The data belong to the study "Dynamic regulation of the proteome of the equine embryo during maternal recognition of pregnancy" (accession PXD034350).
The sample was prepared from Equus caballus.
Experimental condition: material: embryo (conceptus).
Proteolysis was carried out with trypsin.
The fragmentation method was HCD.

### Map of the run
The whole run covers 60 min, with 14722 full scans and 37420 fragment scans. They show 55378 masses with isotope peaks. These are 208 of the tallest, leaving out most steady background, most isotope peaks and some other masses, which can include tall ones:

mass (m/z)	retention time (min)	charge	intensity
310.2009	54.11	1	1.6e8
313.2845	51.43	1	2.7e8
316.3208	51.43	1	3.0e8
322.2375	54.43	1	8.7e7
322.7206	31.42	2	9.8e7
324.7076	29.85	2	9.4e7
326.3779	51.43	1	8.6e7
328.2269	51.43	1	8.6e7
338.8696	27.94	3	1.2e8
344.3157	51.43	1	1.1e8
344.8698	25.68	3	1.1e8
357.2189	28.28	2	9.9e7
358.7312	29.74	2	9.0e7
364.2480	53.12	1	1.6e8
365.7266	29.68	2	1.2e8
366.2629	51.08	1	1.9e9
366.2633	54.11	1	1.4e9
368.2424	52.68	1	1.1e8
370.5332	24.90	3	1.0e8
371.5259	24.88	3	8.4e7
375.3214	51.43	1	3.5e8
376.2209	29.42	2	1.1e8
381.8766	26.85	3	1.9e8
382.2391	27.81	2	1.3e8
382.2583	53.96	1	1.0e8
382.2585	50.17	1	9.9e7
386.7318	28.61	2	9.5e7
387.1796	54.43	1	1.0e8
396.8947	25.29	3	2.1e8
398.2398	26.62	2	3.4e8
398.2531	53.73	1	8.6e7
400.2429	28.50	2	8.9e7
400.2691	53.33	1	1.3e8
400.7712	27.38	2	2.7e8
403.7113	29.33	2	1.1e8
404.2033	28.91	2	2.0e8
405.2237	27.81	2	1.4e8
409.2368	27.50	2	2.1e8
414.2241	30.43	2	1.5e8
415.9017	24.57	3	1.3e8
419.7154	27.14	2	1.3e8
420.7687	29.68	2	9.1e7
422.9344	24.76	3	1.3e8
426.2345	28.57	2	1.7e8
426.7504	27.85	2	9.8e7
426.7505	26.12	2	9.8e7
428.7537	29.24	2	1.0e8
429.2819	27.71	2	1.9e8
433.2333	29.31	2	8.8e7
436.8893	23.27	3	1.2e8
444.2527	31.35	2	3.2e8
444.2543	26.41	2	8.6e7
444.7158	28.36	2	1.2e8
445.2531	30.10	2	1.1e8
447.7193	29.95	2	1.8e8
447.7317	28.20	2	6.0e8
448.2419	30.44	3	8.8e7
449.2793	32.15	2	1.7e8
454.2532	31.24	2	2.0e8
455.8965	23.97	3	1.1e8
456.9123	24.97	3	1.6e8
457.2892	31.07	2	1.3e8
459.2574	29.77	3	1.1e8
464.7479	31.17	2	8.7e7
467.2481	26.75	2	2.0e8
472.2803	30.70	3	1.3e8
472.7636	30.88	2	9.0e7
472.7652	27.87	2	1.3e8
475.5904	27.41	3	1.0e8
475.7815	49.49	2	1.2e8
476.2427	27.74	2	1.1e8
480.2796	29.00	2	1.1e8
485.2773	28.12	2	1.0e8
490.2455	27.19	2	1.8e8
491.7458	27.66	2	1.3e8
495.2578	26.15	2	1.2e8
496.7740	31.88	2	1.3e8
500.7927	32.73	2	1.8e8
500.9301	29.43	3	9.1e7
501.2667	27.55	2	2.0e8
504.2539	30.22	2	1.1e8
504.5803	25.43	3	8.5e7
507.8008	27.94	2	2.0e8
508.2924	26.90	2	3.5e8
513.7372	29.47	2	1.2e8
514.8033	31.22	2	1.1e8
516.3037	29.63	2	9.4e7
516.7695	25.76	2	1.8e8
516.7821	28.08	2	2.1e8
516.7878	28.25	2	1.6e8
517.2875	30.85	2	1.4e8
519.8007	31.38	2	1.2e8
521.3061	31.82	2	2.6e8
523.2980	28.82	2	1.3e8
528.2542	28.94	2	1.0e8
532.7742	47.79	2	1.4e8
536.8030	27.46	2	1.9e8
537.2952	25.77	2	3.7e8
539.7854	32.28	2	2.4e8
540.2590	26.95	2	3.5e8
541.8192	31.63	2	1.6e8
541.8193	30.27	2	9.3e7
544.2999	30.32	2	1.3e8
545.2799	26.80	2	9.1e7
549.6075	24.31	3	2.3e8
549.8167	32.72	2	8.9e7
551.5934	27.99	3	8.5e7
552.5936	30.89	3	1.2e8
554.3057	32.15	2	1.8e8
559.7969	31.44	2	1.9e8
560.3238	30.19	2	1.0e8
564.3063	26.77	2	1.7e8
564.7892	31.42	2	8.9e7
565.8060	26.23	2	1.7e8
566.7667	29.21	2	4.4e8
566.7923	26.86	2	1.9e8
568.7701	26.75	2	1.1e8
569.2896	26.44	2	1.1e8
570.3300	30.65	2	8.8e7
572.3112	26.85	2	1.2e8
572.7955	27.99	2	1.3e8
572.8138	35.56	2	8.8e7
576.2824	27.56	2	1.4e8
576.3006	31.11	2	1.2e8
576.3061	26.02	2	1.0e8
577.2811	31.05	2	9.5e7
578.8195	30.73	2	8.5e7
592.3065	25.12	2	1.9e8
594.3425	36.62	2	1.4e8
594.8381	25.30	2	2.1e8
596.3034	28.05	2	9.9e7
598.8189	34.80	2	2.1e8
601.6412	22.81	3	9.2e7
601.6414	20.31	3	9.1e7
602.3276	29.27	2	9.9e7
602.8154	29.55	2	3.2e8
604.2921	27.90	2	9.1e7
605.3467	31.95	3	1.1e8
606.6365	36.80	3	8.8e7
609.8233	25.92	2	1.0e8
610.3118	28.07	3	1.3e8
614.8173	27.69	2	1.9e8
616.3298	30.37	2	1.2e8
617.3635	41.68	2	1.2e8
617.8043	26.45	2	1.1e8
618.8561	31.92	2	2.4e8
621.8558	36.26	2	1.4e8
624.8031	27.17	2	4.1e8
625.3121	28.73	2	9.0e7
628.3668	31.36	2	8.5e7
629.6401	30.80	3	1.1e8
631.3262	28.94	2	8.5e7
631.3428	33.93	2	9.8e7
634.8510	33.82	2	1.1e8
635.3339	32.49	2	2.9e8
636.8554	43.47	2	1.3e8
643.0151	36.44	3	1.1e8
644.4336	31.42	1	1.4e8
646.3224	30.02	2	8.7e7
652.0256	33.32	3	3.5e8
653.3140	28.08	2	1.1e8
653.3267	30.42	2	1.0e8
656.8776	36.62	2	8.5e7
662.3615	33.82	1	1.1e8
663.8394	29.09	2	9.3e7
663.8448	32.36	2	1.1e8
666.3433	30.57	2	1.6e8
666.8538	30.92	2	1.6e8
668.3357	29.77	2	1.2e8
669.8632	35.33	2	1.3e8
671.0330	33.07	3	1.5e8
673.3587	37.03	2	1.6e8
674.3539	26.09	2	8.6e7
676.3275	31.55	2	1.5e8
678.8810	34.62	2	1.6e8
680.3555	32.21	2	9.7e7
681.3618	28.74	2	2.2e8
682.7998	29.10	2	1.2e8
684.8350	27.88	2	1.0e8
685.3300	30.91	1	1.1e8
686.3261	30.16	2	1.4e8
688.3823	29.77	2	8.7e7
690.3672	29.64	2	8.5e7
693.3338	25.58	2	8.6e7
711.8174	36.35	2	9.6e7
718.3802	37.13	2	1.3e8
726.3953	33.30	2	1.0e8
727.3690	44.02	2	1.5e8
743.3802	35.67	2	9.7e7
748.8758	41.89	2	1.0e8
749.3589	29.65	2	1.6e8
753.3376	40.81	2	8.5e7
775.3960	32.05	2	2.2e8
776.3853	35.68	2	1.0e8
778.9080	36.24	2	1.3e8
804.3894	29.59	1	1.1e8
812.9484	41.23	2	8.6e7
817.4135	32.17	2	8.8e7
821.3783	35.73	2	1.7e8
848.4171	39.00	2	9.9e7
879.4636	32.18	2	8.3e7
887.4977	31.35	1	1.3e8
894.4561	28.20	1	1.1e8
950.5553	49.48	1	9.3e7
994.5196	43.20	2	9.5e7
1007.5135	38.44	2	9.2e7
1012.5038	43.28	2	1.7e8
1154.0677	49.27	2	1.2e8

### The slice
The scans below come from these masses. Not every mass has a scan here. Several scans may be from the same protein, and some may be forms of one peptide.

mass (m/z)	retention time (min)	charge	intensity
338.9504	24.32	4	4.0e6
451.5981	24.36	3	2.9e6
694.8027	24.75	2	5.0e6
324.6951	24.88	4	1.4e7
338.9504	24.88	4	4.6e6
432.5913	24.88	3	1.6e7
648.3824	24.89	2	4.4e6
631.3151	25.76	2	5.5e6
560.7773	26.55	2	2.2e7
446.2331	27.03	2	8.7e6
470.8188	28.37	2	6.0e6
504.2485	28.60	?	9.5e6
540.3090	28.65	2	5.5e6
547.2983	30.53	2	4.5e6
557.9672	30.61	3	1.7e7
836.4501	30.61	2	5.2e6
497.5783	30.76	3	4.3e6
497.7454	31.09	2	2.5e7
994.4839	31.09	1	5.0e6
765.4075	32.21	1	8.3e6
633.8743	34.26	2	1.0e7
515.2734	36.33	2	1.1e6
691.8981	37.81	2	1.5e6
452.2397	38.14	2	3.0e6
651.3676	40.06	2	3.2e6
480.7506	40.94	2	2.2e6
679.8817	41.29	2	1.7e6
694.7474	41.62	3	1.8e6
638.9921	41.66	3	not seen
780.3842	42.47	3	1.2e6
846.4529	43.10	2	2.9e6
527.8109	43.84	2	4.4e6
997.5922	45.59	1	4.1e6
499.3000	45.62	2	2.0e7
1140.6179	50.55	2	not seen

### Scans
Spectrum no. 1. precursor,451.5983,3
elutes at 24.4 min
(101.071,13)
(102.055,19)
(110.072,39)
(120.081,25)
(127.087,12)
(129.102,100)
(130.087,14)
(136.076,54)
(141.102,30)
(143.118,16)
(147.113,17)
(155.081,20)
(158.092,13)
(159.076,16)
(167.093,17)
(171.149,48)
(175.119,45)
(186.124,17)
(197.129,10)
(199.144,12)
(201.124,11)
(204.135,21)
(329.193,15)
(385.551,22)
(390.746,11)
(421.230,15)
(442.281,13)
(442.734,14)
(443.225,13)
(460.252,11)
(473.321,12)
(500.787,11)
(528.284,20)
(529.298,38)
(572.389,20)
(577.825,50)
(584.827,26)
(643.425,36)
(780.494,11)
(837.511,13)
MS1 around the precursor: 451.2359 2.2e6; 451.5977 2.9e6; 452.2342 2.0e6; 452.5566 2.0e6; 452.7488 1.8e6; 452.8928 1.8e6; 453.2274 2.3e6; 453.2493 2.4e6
Matches: unidentified

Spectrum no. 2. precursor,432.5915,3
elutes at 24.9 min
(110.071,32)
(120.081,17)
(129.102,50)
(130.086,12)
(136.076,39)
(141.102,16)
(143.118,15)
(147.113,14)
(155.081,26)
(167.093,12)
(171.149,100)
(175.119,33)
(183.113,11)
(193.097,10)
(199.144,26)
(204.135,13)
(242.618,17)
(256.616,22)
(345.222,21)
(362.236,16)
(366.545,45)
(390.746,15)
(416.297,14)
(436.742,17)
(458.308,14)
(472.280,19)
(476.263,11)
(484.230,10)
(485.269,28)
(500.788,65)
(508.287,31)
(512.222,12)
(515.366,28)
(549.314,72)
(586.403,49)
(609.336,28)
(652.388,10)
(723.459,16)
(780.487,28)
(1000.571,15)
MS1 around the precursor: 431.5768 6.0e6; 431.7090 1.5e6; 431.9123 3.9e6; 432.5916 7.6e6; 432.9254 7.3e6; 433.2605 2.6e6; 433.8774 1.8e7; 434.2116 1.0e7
Matches:
* VVPGYGHAVLRK, 99%
Source protein: Citrate synthase (CS, F6XMS1)
Peak labels: [(147.113, "y1"), (416.297, "y3"), (515.366, "y4"), (586.403, "y5"), (723.459, "y6"), (362.236, "y6^2"), (780.487, "y7"), (390.746, "y7^2"), (472.280, "y8^2"), (1000.571, "y9"), (500.788, "y9^2"), (549.314, "y10^2"), (366.545, "y10^3"), (199.144, "b2"), (129.102, "y1-18"), (130.086, "y1-17"), (171.149, "a2"), (155.081, "PG internal"), (512.222, "PGYGH internal"), (110.071, "H immonium"), (136.076, "Y immonium")]

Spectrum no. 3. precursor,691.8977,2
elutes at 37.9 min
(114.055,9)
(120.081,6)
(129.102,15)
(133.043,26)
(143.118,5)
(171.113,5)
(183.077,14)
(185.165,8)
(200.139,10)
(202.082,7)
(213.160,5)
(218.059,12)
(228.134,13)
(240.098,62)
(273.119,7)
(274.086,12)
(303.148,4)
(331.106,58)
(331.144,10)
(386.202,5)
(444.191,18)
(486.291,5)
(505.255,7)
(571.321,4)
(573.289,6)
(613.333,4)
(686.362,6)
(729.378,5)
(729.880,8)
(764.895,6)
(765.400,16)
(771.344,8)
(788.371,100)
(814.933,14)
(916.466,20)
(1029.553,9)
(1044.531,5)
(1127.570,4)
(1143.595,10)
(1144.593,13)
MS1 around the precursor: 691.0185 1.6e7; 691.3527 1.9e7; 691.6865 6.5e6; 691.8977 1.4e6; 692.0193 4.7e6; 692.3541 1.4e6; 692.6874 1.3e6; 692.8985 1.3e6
Matches:
* VIASELGNLPELK, 60%
* anything else, 40%
Source protein: Leucine--tRNA ligase, cytoplasmic (LARS1, A0A9L0TVJ4), if the peptide is right
Peak labels: [(486.291, "y4"), (213.160, "b2"), (129.102, "y1-18"), (185.165, "a2")]

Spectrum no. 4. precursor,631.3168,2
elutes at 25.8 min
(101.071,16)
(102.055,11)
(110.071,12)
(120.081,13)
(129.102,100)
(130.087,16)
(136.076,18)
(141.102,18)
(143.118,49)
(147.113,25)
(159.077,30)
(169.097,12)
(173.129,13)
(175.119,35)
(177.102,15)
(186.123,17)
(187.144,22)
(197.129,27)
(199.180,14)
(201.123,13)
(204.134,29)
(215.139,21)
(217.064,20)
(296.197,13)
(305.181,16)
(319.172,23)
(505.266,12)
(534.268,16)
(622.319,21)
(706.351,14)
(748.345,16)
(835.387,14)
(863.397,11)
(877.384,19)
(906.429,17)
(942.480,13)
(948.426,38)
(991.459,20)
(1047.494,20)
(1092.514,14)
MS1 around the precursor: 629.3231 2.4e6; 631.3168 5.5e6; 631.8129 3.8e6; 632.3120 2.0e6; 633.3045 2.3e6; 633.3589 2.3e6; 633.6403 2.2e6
Matches:
* LTVAENEAE[+57.0215]TK, 40%
* anything else, 60%
Source protein: Bifunctional glutamate/proline--tRNA ligase (EPRS1, A0A3Q2LSB2), if the peptide is right
Peak labels: [(147.113, "y1"), (505.266, "y4"), (748.345, "y6"), (877.384, "y7"), (948.426, "y8"), (1047.494, "y9"), (215.139, "b2"), (129.102, "y1-18"), (130.087, "y1-17"), (197.129, "b2-18"), (296.197, "b3-18"), (187.144, "a2"), (102.055, "E immonium")]

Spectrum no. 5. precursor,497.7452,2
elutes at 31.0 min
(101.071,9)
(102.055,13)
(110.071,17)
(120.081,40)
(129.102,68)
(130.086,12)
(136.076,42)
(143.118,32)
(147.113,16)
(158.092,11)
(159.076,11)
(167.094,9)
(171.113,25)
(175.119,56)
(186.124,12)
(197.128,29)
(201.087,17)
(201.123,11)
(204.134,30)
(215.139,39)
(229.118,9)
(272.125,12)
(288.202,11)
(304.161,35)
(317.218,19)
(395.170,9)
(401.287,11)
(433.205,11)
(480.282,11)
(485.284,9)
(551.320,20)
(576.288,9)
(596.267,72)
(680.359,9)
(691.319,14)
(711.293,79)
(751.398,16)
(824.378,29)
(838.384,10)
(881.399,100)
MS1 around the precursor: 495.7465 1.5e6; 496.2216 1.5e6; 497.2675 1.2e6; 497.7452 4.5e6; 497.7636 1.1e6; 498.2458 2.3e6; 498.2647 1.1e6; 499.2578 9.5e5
Matches:
* LGLDYEER, 99%
Source protein: Prohibitin (PHB2, F6XXH8)
Peak labels: [(175.119, "y1"), (304.161, "y2"), (433.205, "y3"), (596.267, "y4"), (711.293, "y5"), (824.378, "y6"), (881.399, "y7"), (171.113, "b2"), (158.092, "y1-17"), (143.118, "a2"), (201.123, "LD-28 internal"), (229.118, "LD internal"), (102.055, "E immonium"), (136.076, "Y immonium")]

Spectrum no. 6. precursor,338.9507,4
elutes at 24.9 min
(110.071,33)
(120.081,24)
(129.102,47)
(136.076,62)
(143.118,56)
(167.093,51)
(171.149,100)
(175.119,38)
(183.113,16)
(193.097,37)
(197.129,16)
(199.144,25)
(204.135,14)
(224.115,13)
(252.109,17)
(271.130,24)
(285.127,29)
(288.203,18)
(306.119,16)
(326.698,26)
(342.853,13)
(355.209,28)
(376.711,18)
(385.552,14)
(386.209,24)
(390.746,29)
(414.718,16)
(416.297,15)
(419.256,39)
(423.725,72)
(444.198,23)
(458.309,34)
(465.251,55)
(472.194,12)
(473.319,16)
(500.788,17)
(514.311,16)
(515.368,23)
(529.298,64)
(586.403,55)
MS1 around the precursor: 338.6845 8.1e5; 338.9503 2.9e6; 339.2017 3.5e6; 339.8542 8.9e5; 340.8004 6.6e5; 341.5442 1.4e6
Against scan 2, the neutral mass is about 57.02 Da heavier. Shared peaks include that scan's b2, y3, y4 and y5. Moved by the same mass, divided by the ion's charge: that scan's y6^2 to 390.746, y7^2 to 419.256, y8^2 to 500.788, y9^2 to 529.298, y10^3 to 385.552.
Matches:
* VVPGYGH[+57.0215]AVLRK, 90%
Source protein: Citrate synthase (CS, F6XMS1)
Peak labels: [(416.297, "y3"), (515.368, "y4"), (586.403, "y5"), (390.746, "y6^2"), (419.256, "y7^2"), (500.788, "y8^2"), (529.298, "y9^2"), (385.552, "y10^3"), (199.144, "b2"), (129.102, "y1-18"), (171.149, "a2"), (472.194, "GYGH[+57.0215] internal"), (110.071, "H immonium"), (136.076, "Y immonium")]

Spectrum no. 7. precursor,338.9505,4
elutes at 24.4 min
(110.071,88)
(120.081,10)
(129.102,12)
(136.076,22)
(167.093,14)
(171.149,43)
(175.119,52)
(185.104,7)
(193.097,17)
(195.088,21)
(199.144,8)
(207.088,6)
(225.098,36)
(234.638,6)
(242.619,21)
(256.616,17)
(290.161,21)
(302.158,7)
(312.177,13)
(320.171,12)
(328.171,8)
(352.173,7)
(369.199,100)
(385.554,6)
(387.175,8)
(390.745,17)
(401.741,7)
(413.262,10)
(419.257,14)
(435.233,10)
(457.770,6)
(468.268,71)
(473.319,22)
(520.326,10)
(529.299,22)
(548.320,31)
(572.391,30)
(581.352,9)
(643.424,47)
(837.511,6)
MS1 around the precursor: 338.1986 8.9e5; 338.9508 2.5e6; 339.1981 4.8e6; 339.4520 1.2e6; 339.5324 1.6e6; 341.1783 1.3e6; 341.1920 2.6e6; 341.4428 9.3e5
Same neutral mass and time as scan 6, whose b2, y6^2, y7^2, y9^2 and y10^3 are here too. So it is probably the same peptide, though this scan can't settle it alone.
Matches: none found

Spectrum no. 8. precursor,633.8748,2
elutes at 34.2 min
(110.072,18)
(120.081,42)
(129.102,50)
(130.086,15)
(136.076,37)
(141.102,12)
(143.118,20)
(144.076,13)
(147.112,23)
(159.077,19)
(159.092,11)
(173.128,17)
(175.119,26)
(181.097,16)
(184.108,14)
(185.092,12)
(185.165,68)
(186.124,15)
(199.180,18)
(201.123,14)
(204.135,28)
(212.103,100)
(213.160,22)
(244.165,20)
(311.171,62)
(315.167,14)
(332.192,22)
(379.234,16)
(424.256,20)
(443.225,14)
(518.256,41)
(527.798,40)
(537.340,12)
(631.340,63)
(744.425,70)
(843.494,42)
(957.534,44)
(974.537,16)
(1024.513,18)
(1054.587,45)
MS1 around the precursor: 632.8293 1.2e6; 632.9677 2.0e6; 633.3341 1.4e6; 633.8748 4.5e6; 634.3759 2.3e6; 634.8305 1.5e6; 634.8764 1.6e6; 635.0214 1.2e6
Matches:
* IVPNVLLE[+57.0215]QGK, 90%
Source protein: Citrate synthase (CS, F6XMS1)
Peak labels: [(147.112, "y1"), (204.135, "y2"), (332.192, "y3"), (518.256, "y4"), (631.340, "y5"), (744.425, "y6"), (843.494, "y7"), (957.534, "y8"), (1054.587, "y9"), (527.798, "y9^2"), (213.160, "b2"), (424.256, "b4"), (129.102, "y1-18"), (130.086, "y1-17"), (186.124, "y2-18"), (315.167, "y3-17"), (185.165, "a2"), (184.108, "PN-28 internal"), (212.103, "PN internal"), (311.171, "VPN internal"), (537.340, "PNVLL internal")]

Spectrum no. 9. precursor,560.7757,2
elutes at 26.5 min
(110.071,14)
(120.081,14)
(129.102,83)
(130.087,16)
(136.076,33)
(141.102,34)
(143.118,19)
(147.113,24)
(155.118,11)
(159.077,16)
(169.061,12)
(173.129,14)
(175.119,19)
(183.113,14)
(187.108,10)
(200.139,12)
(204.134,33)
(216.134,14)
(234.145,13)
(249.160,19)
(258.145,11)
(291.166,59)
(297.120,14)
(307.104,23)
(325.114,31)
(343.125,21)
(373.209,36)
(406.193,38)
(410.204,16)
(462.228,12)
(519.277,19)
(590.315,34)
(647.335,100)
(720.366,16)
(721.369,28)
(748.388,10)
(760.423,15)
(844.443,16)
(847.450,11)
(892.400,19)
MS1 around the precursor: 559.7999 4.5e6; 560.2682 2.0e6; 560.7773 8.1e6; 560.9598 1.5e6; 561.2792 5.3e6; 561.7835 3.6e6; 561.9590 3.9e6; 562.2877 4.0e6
Matches:
* EGSSIGAID[+57.0215]SK, 75%
* anything else, 25%
Source protein: Citrate synthase (CS, F6XMS1), if the peptide is right
Peak labels: [(147.113, "y1"), (234.145, "y2"), (406.193, "y3"), (519.277, "y4"), (590.315, "y5"), (647.335, "y6"), (760.423, "y7"), (847.450, "y8"), (129.102, "y1-18"), (130.087, "y1-17"), (216.134, "y2-18"), (169.061, "b2-18"), (343.125, "b4-18"), (159.077, "a2"), (258.145, "SIG internal")]

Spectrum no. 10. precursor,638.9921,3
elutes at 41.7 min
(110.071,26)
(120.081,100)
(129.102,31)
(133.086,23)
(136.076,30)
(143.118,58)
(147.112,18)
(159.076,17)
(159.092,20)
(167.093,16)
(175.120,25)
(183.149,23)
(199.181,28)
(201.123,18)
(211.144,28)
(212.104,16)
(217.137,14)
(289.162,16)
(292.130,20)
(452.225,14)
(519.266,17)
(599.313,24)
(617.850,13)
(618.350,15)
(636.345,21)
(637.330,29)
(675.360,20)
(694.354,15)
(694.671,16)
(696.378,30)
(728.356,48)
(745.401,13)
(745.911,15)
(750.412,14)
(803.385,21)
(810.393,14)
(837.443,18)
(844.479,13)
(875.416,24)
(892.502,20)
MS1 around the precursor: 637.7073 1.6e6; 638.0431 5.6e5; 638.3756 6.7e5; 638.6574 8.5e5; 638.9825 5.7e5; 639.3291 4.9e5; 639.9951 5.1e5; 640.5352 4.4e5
Matches:
* DRLVDEFTTSLTNFQK picked at isotope +1, 90%
Source protein: Syntaxin-7 (STX7, F7BYV5)
Peak labels: [(147.112, "y1"), (637.330, "y5"), (750.412, "y6"), (837.443, "y7"), (599.313, "b5"), (728.356, "b6"), (875.416, "b7"), (129.102, "y1-18"), (120.081, "F immonium")]

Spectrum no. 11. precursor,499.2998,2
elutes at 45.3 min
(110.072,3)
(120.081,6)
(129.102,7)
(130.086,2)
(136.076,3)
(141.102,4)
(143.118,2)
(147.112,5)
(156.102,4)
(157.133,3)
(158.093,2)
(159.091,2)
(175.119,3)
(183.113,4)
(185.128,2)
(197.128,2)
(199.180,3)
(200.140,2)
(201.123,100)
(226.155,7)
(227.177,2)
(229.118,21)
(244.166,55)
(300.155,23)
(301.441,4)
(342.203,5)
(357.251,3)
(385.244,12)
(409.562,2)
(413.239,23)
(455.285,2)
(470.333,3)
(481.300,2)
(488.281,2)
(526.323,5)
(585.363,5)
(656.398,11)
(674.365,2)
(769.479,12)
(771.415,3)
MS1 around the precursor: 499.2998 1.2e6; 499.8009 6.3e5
Matches:
* DILADLIPK, 99%
Source protein: Citrate synthase (CS, F6XMS1)
Peak labels: [(147.112, "y1"), (244.166, "y2"), (357.251, "y3"), (470.333, "y4"), (585.363, "y5"), (656.398, "y6"), (769.479, "y7"), (385.244, "y7^2"), (229.118, "b2"), (342.203, "b3"), (413.239, "b4"), (129.102, "y1-18"), (130.086, "y1-17"), (226.155, "y2-18"), (201.123, "a2"), (157.133, "LA-28 internal"), (185.128, "LA internal"), (199.180, "IL-28 internal"), (227.177, "IL internal"), (300.155, "LAD internal")]

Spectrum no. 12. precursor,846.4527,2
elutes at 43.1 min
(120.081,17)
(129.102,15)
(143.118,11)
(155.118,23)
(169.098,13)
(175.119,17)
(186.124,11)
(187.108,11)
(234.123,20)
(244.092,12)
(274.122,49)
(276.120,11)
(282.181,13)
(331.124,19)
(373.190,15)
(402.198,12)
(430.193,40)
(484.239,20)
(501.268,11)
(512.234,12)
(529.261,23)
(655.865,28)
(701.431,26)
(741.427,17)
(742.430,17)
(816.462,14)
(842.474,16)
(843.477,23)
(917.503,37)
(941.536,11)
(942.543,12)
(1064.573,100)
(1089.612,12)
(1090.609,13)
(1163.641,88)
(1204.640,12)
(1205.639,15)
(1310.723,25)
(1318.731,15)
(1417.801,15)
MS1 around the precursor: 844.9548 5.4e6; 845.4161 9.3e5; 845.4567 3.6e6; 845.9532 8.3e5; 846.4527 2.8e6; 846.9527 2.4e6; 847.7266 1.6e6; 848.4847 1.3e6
Matches:
* VSENVVFTDVNSILR, 99%
Source protein: Bifunctional glutamate/proline--tRNA ligase (EPRS1, A0A3Q2LSB2)
Peak labels: [(175.119, "y1"), (701.431, "y6"), (816.462, "y7"), (917.503, "y8"), (1064.573, "y9"), (1163.641, "y10"), (187.108, "b2"), (430.193, "b4"), (529.261, "b5"), (169.098, "b2-18"), (512.234, "b5-17"), (402.198, "a4"), (501.268, "a5"), (244.092, "EN internal"), (331.124, "SEN internal"), (120.081, "F immonium")]

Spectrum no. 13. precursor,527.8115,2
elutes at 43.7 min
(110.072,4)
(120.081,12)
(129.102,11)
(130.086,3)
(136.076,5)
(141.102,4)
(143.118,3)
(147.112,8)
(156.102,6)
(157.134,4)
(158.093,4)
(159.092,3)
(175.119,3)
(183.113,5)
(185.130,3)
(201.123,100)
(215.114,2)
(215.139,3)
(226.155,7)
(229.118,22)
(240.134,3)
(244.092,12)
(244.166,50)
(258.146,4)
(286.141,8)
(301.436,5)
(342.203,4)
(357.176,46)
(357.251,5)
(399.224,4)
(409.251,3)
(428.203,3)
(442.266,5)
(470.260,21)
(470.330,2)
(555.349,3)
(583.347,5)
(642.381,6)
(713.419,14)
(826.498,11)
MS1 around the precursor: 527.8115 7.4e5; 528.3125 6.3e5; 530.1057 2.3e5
Against scan 11, this peptide measures about 57.02 Da heavier. Shared peaks include scan 11's b2, b3, y1, y2, y3 and y4. Moved by the same mass: that scan's y5 to 642.381, y6 to 713.419, y7 to 826.498.
Matches:
* DILAD[+57.0215]LIPK, 75%
* anything else, 25%
Source protein: Citrate synthase (CS, F6XMS1), if the peptide is right
Peak labels: [(147.112, "y1"), (244.166, "y2"), (357.251, "y3"), (470.330, "y4"), (642.381, "y5"), (713.419, "y6"), (826.498, "y7"), (229.118, "b2"), (342.203, "b3"), (129.102, "y1-18"), (130.086, "y1-17"), (226.155, "y2-18"), (201.123, "a2"), (157.134, "LA-28 internal"), (185.130, "LA internal"), (244.092, "AD[+57.0215] internal"), (258.146, "D[+57.0215]L-28 internal"), (286.141, "D[+57.0215]L internal"), (357.176, "LAD[+57.0215] internal"), (399.224, "D[+57.0215]LI internal"), (470.260, "ILAD[+57.0215] internal")]

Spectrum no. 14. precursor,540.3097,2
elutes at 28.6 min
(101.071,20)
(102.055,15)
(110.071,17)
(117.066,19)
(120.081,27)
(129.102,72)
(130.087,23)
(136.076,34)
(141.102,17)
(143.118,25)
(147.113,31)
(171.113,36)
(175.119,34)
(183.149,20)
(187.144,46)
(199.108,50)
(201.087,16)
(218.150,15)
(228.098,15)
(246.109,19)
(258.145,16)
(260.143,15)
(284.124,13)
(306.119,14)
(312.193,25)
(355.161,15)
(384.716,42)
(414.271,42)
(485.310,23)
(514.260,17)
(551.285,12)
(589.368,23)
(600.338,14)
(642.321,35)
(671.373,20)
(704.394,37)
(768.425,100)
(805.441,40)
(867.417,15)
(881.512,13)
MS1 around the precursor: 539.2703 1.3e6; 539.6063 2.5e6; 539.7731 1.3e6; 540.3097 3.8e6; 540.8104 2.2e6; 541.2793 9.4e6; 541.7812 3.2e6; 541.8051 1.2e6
Matches:
* TPLPADAPVAK, 99%
Source protein: Beta-ureidopropionase (UPB1, F6SNP9)
Peak labels: [(147.113, "y1"), (218.150, "y2"), (414.271, "y4"), (485.310, "y5"), (600.338, "y6"), (671.373, "y7"), (768.425, "y8"), (384.716, "y8^2"), (881.512, "y9"), (199.108, "b2"), (312.193, "b3"), (129.102, "y1-18"), (130.087, "y1-17"), (171.113, "a2"), (284.124, "PAD internal"), (355.161, "PADA internal"), (551.285, "PADAPV internal")]

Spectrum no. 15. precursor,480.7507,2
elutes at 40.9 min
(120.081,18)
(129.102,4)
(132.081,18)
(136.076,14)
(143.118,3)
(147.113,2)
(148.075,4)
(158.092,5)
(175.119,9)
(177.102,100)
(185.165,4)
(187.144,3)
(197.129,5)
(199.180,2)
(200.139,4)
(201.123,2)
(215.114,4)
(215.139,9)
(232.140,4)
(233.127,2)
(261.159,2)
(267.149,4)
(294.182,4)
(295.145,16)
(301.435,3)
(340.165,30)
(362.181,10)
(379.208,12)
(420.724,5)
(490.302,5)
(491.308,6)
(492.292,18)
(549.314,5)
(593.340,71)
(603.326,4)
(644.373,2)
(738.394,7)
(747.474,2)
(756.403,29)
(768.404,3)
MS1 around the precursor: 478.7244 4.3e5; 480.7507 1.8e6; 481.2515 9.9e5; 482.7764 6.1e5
Matches:
* [+57.0215]-FYTLFGR, 90%
Source protein: Bifunctional glutamate/proline--tRNA ligase (EPRS1, A0A3Q2LSB2)
Peak labels: [(175.119, "y1"), (232.140, "y2"), (379.208, "y3"), (492.292, "y4"), (593.340, "y5"), (756.403, "y6"), (158.092, "y1-17"), (215.114, "y2-17"), (362.181, "y3-17"), (738.394, "y6-18"), (177.102, "a1"), (340.165, "a2"), (187.144, "TL-28 internal"), (197.129, "TL-18 internal"), (215.139, "TL internal"), (261.159, "LF internal"), (120.081, "F immonium"), (136.076, "Y immonium")]

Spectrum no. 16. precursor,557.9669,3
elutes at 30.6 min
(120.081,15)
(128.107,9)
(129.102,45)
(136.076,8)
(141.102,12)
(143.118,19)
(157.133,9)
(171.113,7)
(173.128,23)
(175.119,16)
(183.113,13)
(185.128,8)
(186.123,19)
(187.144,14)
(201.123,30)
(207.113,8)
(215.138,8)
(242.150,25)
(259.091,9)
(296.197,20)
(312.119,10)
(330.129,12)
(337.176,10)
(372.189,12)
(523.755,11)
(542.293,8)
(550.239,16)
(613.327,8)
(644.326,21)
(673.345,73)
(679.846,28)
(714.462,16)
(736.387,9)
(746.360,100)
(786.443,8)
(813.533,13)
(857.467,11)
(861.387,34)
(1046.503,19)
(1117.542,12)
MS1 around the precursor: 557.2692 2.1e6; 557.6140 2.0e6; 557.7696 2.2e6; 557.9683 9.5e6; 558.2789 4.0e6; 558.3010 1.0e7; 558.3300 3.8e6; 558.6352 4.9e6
Matches:
* VTIAGLAGKDPVQC[+57.0215]SR, 99%
Source protein: protein deglycase (PARK7, F6WPB4)
Peak labels: [(175.119, "y1"), (550.239, "y4"), (746.360, "y6"), (861.387, "y7"), (1046.503, "y9"), (523.755, "y9^2"), (1117.542, "y10"), (644.326, "y12^2"), (679.846, "y13^2"), (736.387, "y14^2"), (201.123, "b2"), (183.113, "b2-18"), (296.197, "b3-18"), (173.128, "a2"), (143.118, "GL-28 internal"), (157.133, "IA-28 internal"), (171.113, "GL internal"), (185.128, "IA internal"), (186.123, "GK internal"), (187.144, "TI-28 internal"), (215.138, "TI internal"), (242.150, "IAG internal"), (372.189, "AGKD internal")]

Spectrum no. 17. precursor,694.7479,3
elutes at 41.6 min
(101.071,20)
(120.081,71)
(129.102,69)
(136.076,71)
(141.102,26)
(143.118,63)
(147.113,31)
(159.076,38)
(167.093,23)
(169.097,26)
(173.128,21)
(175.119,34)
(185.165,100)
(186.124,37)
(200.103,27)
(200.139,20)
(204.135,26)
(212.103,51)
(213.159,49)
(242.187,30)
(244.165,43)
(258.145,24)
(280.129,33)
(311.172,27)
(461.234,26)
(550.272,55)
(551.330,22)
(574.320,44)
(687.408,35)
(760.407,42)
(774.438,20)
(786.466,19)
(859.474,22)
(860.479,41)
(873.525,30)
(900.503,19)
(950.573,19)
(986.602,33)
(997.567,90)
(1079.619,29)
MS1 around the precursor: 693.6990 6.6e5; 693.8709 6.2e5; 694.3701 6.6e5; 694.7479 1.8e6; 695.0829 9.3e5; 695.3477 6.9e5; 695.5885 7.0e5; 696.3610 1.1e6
Compared with scan 8, the neutral mass is about 815.49 Da heavier. The peaks in common include that scan's b2, y1 and y2.
Matches:
* LVAQLYK[+57.0215]IVPNVLLEQGK, 60%
* [+57.0215]-LVAQLYKIVPNVLLEQGK, 5%
* anything else, 35%
The site of the modification is ambiguous.
Source protein: Citrate synthase (CS, F6XMS1), if the peptide is right
Peak labels (top candidate): [(147.113, "y1"), (204.135, "y2"), (461.234, "y4"), (574.320, "y5"), (687.408, "y6"), (786.466, "y7"), (900.503, "y8"), (997.567, "y9"), (213.159, "b2"), (873.525, "b7"), (986.602, "b8"), (129.102, "y1-18"), (186.124, "y2-18"), (1079.619, "y10-17"), (185.165, "a2"), (200.103, "AQ internal"), (212.103, "PN internal"), (311.172, "VPN internal"), (101.071, "Q immonium"), (136.076, "Y immonium")]

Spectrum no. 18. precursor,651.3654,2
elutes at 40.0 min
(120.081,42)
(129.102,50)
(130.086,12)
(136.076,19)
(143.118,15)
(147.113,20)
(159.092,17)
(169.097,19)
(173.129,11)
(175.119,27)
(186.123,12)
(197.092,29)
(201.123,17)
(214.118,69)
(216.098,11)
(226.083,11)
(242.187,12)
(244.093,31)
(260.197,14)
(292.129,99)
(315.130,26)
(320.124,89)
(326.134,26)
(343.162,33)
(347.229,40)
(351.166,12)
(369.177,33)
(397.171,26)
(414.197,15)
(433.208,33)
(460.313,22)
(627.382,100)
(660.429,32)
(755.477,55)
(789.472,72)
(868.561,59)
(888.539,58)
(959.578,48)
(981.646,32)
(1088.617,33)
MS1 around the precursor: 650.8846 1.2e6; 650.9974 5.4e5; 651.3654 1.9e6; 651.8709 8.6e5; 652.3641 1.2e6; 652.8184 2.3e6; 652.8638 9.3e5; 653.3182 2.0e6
Matches:
* VNEAVESLLSLK, 90%
Source protein: Bifunctional glutamate/proline--tRNA ligase (EPRS1, A0A3Q2LSB2)
Peak labels: [(147.113, "y1"), (260.197, "y2"), (347.229, "y3"), (460.313, "y4"), (660.429, "y6"), (789.472, "y7"), (888.539, "y8"), (959.578, "y9"), (1088.617, "y10"), (214.118, "b2"), (343.162, "b3"), (414.197, "b4"), (129.102, "y1-18"), (130.086, "y1-17"), (242.187, "y2-18"), (197.092, "b2-17"), (326.134, "b3-17"), (397.171, "b4-17"), (186.123, "a2"), (173.129, "SL-28 internal"), (201.123, "SL internal"), (216.098, "NE-28 internal"), (226.083, "NE-18 internal"), (244.093, "NE internal"), (315.130, "NEA internal")]

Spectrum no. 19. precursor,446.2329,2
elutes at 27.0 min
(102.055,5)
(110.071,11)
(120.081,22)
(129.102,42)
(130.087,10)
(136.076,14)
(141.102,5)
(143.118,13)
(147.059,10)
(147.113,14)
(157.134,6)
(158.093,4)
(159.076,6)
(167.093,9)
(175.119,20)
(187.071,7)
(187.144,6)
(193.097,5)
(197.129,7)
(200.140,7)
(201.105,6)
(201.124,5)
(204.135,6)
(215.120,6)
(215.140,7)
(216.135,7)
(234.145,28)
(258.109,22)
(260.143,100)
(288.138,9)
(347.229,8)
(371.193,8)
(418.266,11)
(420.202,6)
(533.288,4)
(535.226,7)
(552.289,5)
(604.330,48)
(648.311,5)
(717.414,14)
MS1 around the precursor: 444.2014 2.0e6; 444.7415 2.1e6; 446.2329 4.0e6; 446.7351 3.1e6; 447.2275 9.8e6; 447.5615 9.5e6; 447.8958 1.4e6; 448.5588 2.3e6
Matches:
* [+43.0058]-MLGEALSK, 85%
* anything else, 15%
Source protein: Prohibitin (PHB2, F6XXH8)
Peak labels: [(147.113, "y1"), (234.145, "y2"), (347.229, "y3"), (418.266, "y4"), (604.330, "y6"), (717.414, "y7"), (288.138, "b2"), (129.102, "y1-18"), (130.087, "y1-17"), (216.135, "y2-18"), (201.124, "y4-17^2"), (147.059, "a1"), (260.143, "a2"), (159.076, "GE-28 internal"), (187.071, "GE internal"), (258.109, "GEA internal"), (371.193, "LGEA internal"), (102.055, "E immonium")]

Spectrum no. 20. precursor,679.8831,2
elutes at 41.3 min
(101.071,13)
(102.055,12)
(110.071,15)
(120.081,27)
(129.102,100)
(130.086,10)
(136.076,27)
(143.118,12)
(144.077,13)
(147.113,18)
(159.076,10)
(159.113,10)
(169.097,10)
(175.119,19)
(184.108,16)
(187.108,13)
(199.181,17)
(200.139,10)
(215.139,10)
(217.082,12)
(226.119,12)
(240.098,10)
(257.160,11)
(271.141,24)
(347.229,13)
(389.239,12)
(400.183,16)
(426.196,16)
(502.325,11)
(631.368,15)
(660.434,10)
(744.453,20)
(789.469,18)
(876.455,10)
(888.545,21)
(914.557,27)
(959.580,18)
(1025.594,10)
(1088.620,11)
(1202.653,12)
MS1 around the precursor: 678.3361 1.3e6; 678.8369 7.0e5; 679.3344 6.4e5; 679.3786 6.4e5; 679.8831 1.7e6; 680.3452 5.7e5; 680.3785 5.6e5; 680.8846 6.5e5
Relative to scan 18, this peptide measures about 57.04 Da heavier. Recurring here: that scan's y1, y3, y6, y7, y8, y9 and y10.
Matches:
* [+57.0215]-VNEAVESLLSLK, 85%
* anything else, 15%
Source protein: Bifunctional glutamate/proline--tRNA ligase (EPRS1, A0A3Q2LSB2)
Peak labels: [(147.113, "y1"), (347.229, "y3"), (660.434, "y6"), (789.469, "y7"), (888.545, "y8"), (959.580, "y9"), (1088.620, "y10"), (1202.653, "y11"), (271.141, "b2"), (400.183, "b3"), (130.086, "y1-17"), (129.102, "a1"), (217.082, "ES internal"), (102.055, "E immonium")]

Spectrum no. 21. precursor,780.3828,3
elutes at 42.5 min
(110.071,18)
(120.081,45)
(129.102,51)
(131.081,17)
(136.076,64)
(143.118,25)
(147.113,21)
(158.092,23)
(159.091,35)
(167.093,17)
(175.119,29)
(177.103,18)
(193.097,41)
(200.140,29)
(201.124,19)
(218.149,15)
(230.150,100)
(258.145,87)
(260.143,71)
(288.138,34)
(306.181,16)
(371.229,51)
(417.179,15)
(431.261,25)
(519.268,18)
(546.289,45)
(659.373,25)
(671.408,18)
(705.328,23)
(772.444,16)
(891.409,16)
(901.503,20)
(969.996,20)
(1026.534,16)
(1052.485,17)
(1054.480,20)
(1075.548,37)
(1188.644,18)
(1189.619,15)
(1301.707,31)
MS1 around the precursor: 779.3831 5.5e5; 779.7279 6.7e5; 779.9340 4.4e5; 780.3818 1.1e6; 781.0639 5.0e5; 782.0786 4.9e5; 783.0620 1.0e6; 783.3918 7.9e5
Matches: not identified

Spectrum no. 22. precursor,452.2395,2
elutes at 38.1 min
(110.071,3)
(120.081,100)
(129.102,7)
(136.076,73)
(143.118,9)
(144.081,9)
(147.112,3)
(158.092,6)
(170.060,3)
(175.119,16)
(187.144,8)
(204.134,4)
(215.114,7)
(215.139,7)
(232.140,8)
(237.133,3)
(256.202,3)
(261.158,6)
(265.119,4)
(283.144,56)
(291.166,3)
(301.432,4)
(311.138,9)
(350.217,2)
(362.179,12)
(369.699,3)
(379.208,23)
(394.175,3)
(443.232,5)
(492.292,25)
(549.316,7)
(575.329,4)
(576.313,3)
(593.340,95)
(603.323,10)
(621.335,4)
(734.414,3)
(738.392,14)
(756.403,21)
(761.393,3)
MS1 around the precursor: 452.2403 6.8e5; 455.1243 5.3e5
Against scan 15, this peptide measures about 57.02 Da lighter. Recurring here: that scan's y1, y2, y3, y4, y5 and y6.
Matches:
* FYTLFGR, 99%
Source protein: Bifunctional glutamate/proline--tRNA ligase (EPRS1, A0A3Q2LSB2)
Peak labels: [(175.119, "y1"), (232.140, "y2"), (379.208, "y3"), (492.292, "y4"), (593.340, "y5"), (756.403, "y6"), (311.138, "b2"), (158.092, "y1-17"), (215.114, "y2-17"), (362.179, "y3-17"), (575.329, "y5-18"), (576.313, "y5-17"), (738.392, "y6-18"), (369.699, "y6-18^2"), (394.175, "b3-18"), (283.144, "a2"), (443.232, "parent-18^2"), (187.144, "TL-28 internal"), (215.139, "TL internal"), (261.158, "LF internal"), (265.119, "YT internal"), (120.081, "F immonium"), (136.076, "Y immonium")]

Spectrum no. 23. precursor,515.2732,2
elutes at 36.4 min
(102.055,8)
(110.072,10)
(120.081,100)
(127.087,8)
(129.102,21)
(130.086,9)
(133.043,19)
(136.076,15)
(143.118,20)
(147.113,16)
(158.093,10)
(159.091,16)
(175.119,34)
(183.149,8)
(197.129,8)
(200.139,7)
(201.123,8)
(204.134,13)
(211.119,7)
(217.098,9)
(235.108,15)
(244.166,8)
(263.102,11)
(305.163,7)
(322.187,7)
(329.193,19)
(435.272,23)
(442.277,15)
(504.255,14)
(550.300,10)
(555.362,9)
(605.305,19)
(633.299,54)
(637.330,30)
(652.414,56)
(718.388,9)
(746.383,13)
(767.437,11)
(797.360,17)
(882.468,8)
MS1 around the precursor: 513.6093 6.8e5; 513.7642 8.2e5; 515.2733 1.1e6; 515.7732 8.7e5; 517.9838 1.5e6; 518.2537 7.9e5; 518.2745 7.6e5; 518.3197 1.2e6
Matches:
* FDDPLLGPR, 99%
Source protein: Leucine--tRNA ligase, cytoplasmic (LARS1, A0A9L0TVJ4)
Peak labels: [(175.119, "y1"), (329.193, "y3"), (442.277, "y4"), (555.362, "y5"), (652.414, "y6"), (767.437, "y7"), (882.468, "y8"), (263.102, "b2"), (158.093, "y1-17"), (235.108, "a2"), (120.081, "F immonium")]

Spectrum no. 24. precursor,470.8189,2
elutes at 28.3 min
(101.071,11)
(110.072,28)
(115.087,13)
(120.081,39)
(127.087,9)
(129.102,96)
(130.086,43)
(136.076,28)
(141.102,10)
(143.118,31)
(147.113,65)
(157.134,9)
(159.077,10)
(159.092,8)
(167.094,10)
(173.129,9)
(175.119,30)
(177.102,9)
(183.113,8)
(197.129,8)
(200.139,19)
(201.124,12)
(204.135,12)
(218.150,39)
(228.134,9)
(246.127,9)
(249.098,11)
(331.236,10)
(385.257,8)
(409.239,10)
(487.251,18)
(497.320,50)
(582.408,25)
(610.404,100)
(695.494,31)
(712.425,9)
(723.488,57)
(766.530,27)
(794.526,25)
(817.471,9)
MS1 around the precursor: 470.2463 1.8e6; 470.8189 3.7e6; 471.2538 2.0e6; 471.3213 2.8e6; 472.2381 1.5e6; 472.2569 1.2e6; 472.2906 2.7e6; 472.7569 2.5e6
Matches:
* [+57.0215]-RALVILAK, 35%
* GIIRGLLAK, 35%
* anything else, 30%
Different peptides fit this precursor.
Source protein: protein deglycase (PARK7, F6WPB4), if the peptide is right
Peak labels (top candidate): [(147.113, "y1"), (218.150, "y2"), (331.236, "y3"), (497.320, "b4"), (610.404, "b5"), (723.488, "b6"), (794.526, "b7"), (129.102, "y1-18"), (130.086, "y1-17"), (200.139, "y2-18"), (201.124, "y2-17"), (582.408, "a5"), (695.494, "a6"), (766.530, "a7")]

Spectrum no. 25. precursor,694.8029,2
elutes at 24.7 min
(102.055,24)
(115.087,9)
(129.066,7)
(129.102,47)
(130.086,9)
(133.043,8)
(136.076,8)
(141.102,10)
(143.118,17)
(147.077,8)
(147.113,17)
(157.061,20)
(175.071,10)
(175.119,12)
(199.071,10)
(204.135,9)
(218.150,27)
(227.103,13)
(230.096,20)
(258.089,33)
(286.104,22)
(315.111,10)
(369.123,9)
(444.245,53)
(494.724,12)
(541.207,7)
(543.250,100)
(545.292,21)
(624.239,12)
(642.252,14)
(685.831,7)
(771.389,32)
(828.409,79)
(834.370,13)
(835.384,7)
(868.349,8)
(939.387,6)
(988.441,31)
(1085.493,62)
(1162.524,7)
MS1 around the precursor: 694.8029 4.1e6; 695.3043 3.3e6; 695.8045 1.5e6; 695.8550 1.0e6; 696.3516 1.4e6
Matches:
* SSEPC[+57.0215]GPETPEAK, 99%
Source protein: Bifunctional glutamate/proline--tRNA ligase (EPRS1, A0A3Q2LSB2)
Peak labels: [(147.113, "y1"), (218.150, "y2"), (444.245, "y4"), (545.292, "y5"), (771.389, "y7"), (828.409, "y8"), (988.441, "y9"), (494.724, "y9^2"), (1085.493, "y10"), (543.250, "y10^2"), (175.071, "b2"), (129.102, "y1-18"), (130.086, "y1-17"), (157.061, "b2-18"), (286.104, "b3-18"), (147.077, "a2"), (227.103, "EP internal"), (230.096, "PC[+57.0215]-28 internal"), (258.089, "PC[+57.0215] internal"), (315.111, "PC[+57.0215]G internal"), (541.207, "PC[+57.0215]GPE internal"), (642.252, "PC[+57.0215]GPET internal"), (102.055, "E immonium"), (133.043, "C(cam) immonium")]

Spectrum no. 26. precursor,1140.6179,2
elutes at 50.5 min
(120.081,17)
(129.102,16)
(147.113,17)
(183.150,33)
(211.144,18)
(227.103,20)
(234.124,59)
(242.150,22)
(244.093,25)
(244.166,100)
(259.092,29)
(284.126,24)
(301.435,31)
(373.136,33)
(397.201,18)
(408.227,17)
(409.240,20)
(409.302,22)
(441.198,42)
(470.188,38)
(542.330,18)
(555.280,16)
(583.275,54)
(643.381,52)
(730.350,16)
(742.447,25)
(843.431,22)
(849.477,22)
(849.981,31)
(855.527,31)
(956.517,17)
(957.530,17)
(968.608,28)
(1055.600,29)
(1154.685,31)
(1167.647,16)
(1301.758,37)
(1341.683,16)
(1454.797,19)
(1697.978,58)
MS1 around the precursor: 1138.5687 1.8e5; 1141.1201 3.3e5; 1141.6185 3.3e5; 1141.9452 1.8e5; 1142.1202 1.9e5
Matches:
* GGEEPLPEGLFWLLVTGQIPK, 99%
Source protein: Citrate synthase (CS, F6XMS1)
Peak labels: [(147.113, "y1"), (244.166, "y2"), (542.330, "y5"), (643.381, "y6"), (742.447, "y7"), (855.527, "y8"), (968.608, "y9"), (1154.685, "y10"), (1301.758, "y11"), (1697.978, "y15"), (849.477, "y15^2"), (244.093, "b3"), (373.136, "b4"), (470.188, "b5"), (583.275, "b6"), (129.102, "y1-18"), (555.280, "a6"), (183.150, "PL-28 internal"), (211.144, "PL internal"), (227.103, "EP internal"), (242.150, "QI internal"), (259.092, "EE internal"), (284.126, "PEG internal"), (120.081, "F immonium"), (849.981, "y15^2 M+1")]

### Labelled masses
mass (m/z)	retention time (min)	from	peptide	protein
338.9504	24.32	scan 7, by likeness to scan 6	VVPGYGH[+57.0215]AVLRK	Citrate synthase (F6XMS1)
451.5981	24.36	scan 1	unknown	-
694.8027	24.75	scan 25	SSEPC[+57.0215]GPETPEAK	EPRS1
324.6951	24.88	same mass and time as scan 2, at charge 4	VVPGYGHAVLRK	Citrate synthase (F6XMS1)
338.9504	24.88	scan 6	VVPGYGH[+57.0215]AVLRK	Citrate synthase (F6XMS1)
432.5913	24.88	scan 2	VVPGYGHAVLRK	Citrate synthase (F6XMS1)
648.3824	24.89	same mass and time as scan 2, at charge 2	VVPGYGHAVLRK	Citrate synthase (F6XMS1)
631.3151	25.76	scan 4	LTVAENEAE[+57.0215]TK (only a guess)	EPRS1, if the peptide is right
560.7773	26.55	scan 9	EGSSIGAID[+57.0215]SK (uncertain)	Citrate synthase (F6XMS1), if the peptide is right
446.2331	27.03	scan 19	[+43.0058]-MLGEALSK	PHB2
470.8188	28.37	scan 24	[+57.0215]-RALVILAK (only a guess)	PARK7, if the peptide is right
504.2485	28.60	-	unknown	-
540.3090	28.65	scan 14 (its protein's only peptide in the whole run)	TPLPADAPVAK	UPB1 (rests on one peptide)
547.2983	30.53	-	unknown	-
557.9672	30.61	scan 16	VTIAGLAGKDPVQC[+57.0215]SR	PARK7
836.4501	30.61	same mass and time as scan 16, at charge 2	VTIAGLAGKDPVQC[+57.0215]SR	PARK7
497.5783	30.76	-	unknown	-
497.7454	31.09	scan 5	LGLDYEER	PHB2
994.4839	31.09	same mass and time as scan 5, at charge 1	LGLDYEER	PHB2
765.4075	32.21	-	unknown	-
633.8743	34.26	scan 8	IVPNVLLE[+57.0215]QGK	Citrate synthase (F6XMS1)
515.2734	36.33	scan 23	FDDPLLGPR	LARS1
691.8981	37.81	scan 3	VIASELGNLPELK (uncertain)	LARS1, if the peptide is right
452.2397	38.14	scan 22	FYTLFGR	EPRS1
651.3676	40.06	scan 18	VNEAVESLLSLK	EPRS1
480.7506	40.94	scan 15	[+57.0215]-FYTLFGR	EPRS1
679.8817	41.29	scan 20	[+57.0215]-VNEAVESLLSLK	EPRS1
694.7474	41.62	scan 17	LVAQLYK[+57.0215]IVPNVLLEQGK (uncertain)	Citrate synthase (F6XMS1), if the peptide is right
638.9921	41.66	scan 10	DRLVDEFTTSLTNFQK picked at isotope +1	STX7
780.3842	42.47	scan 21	unknown	-
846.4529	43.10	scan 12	VSENVVFTDVNSILR	EPRS1
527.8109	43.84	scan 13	DILAD[+57.0215]LIPK (uncertain)	Citrate synthase (F6XMS1), if the peptide is right
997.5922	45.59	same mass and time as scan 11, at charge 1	DILADLIPK	Citrate synthase (F6XMS1)
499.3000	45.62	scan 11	DILADLIPK	Citrate synthase (F6XMS1)
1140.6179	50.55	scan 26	GGEEPLPEGLFWLLVTGQIPK	Citrate synthase (F6XMS1)

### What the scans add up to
- Scans 2, 6, 8, 11 and 26: 4 peptides of Citrate synthase (CS, F6XMS1). These scans cover residues 35-43, 110-130, 341-352 and 383-393 of its 436 residues. Scans 9, 13 and 17 may belong here too.
- Scans 5 and 19: 2 peptides of Prohibitin (PHB2, F6XXH8). These scans cover residues 124-131 and 237-244 of its 299 residues.
- Scans 12, 15, 18, 20, 22 and 25: 4 peptides of Bifunctional glutamate/proline--tRNA ligase (EPRS1, A0A3Q2LSB2). These scans cover residues 42-56, 857-868, 897-909 and 1511-1517 of its 1519 residues. Scan 4 may belong here too.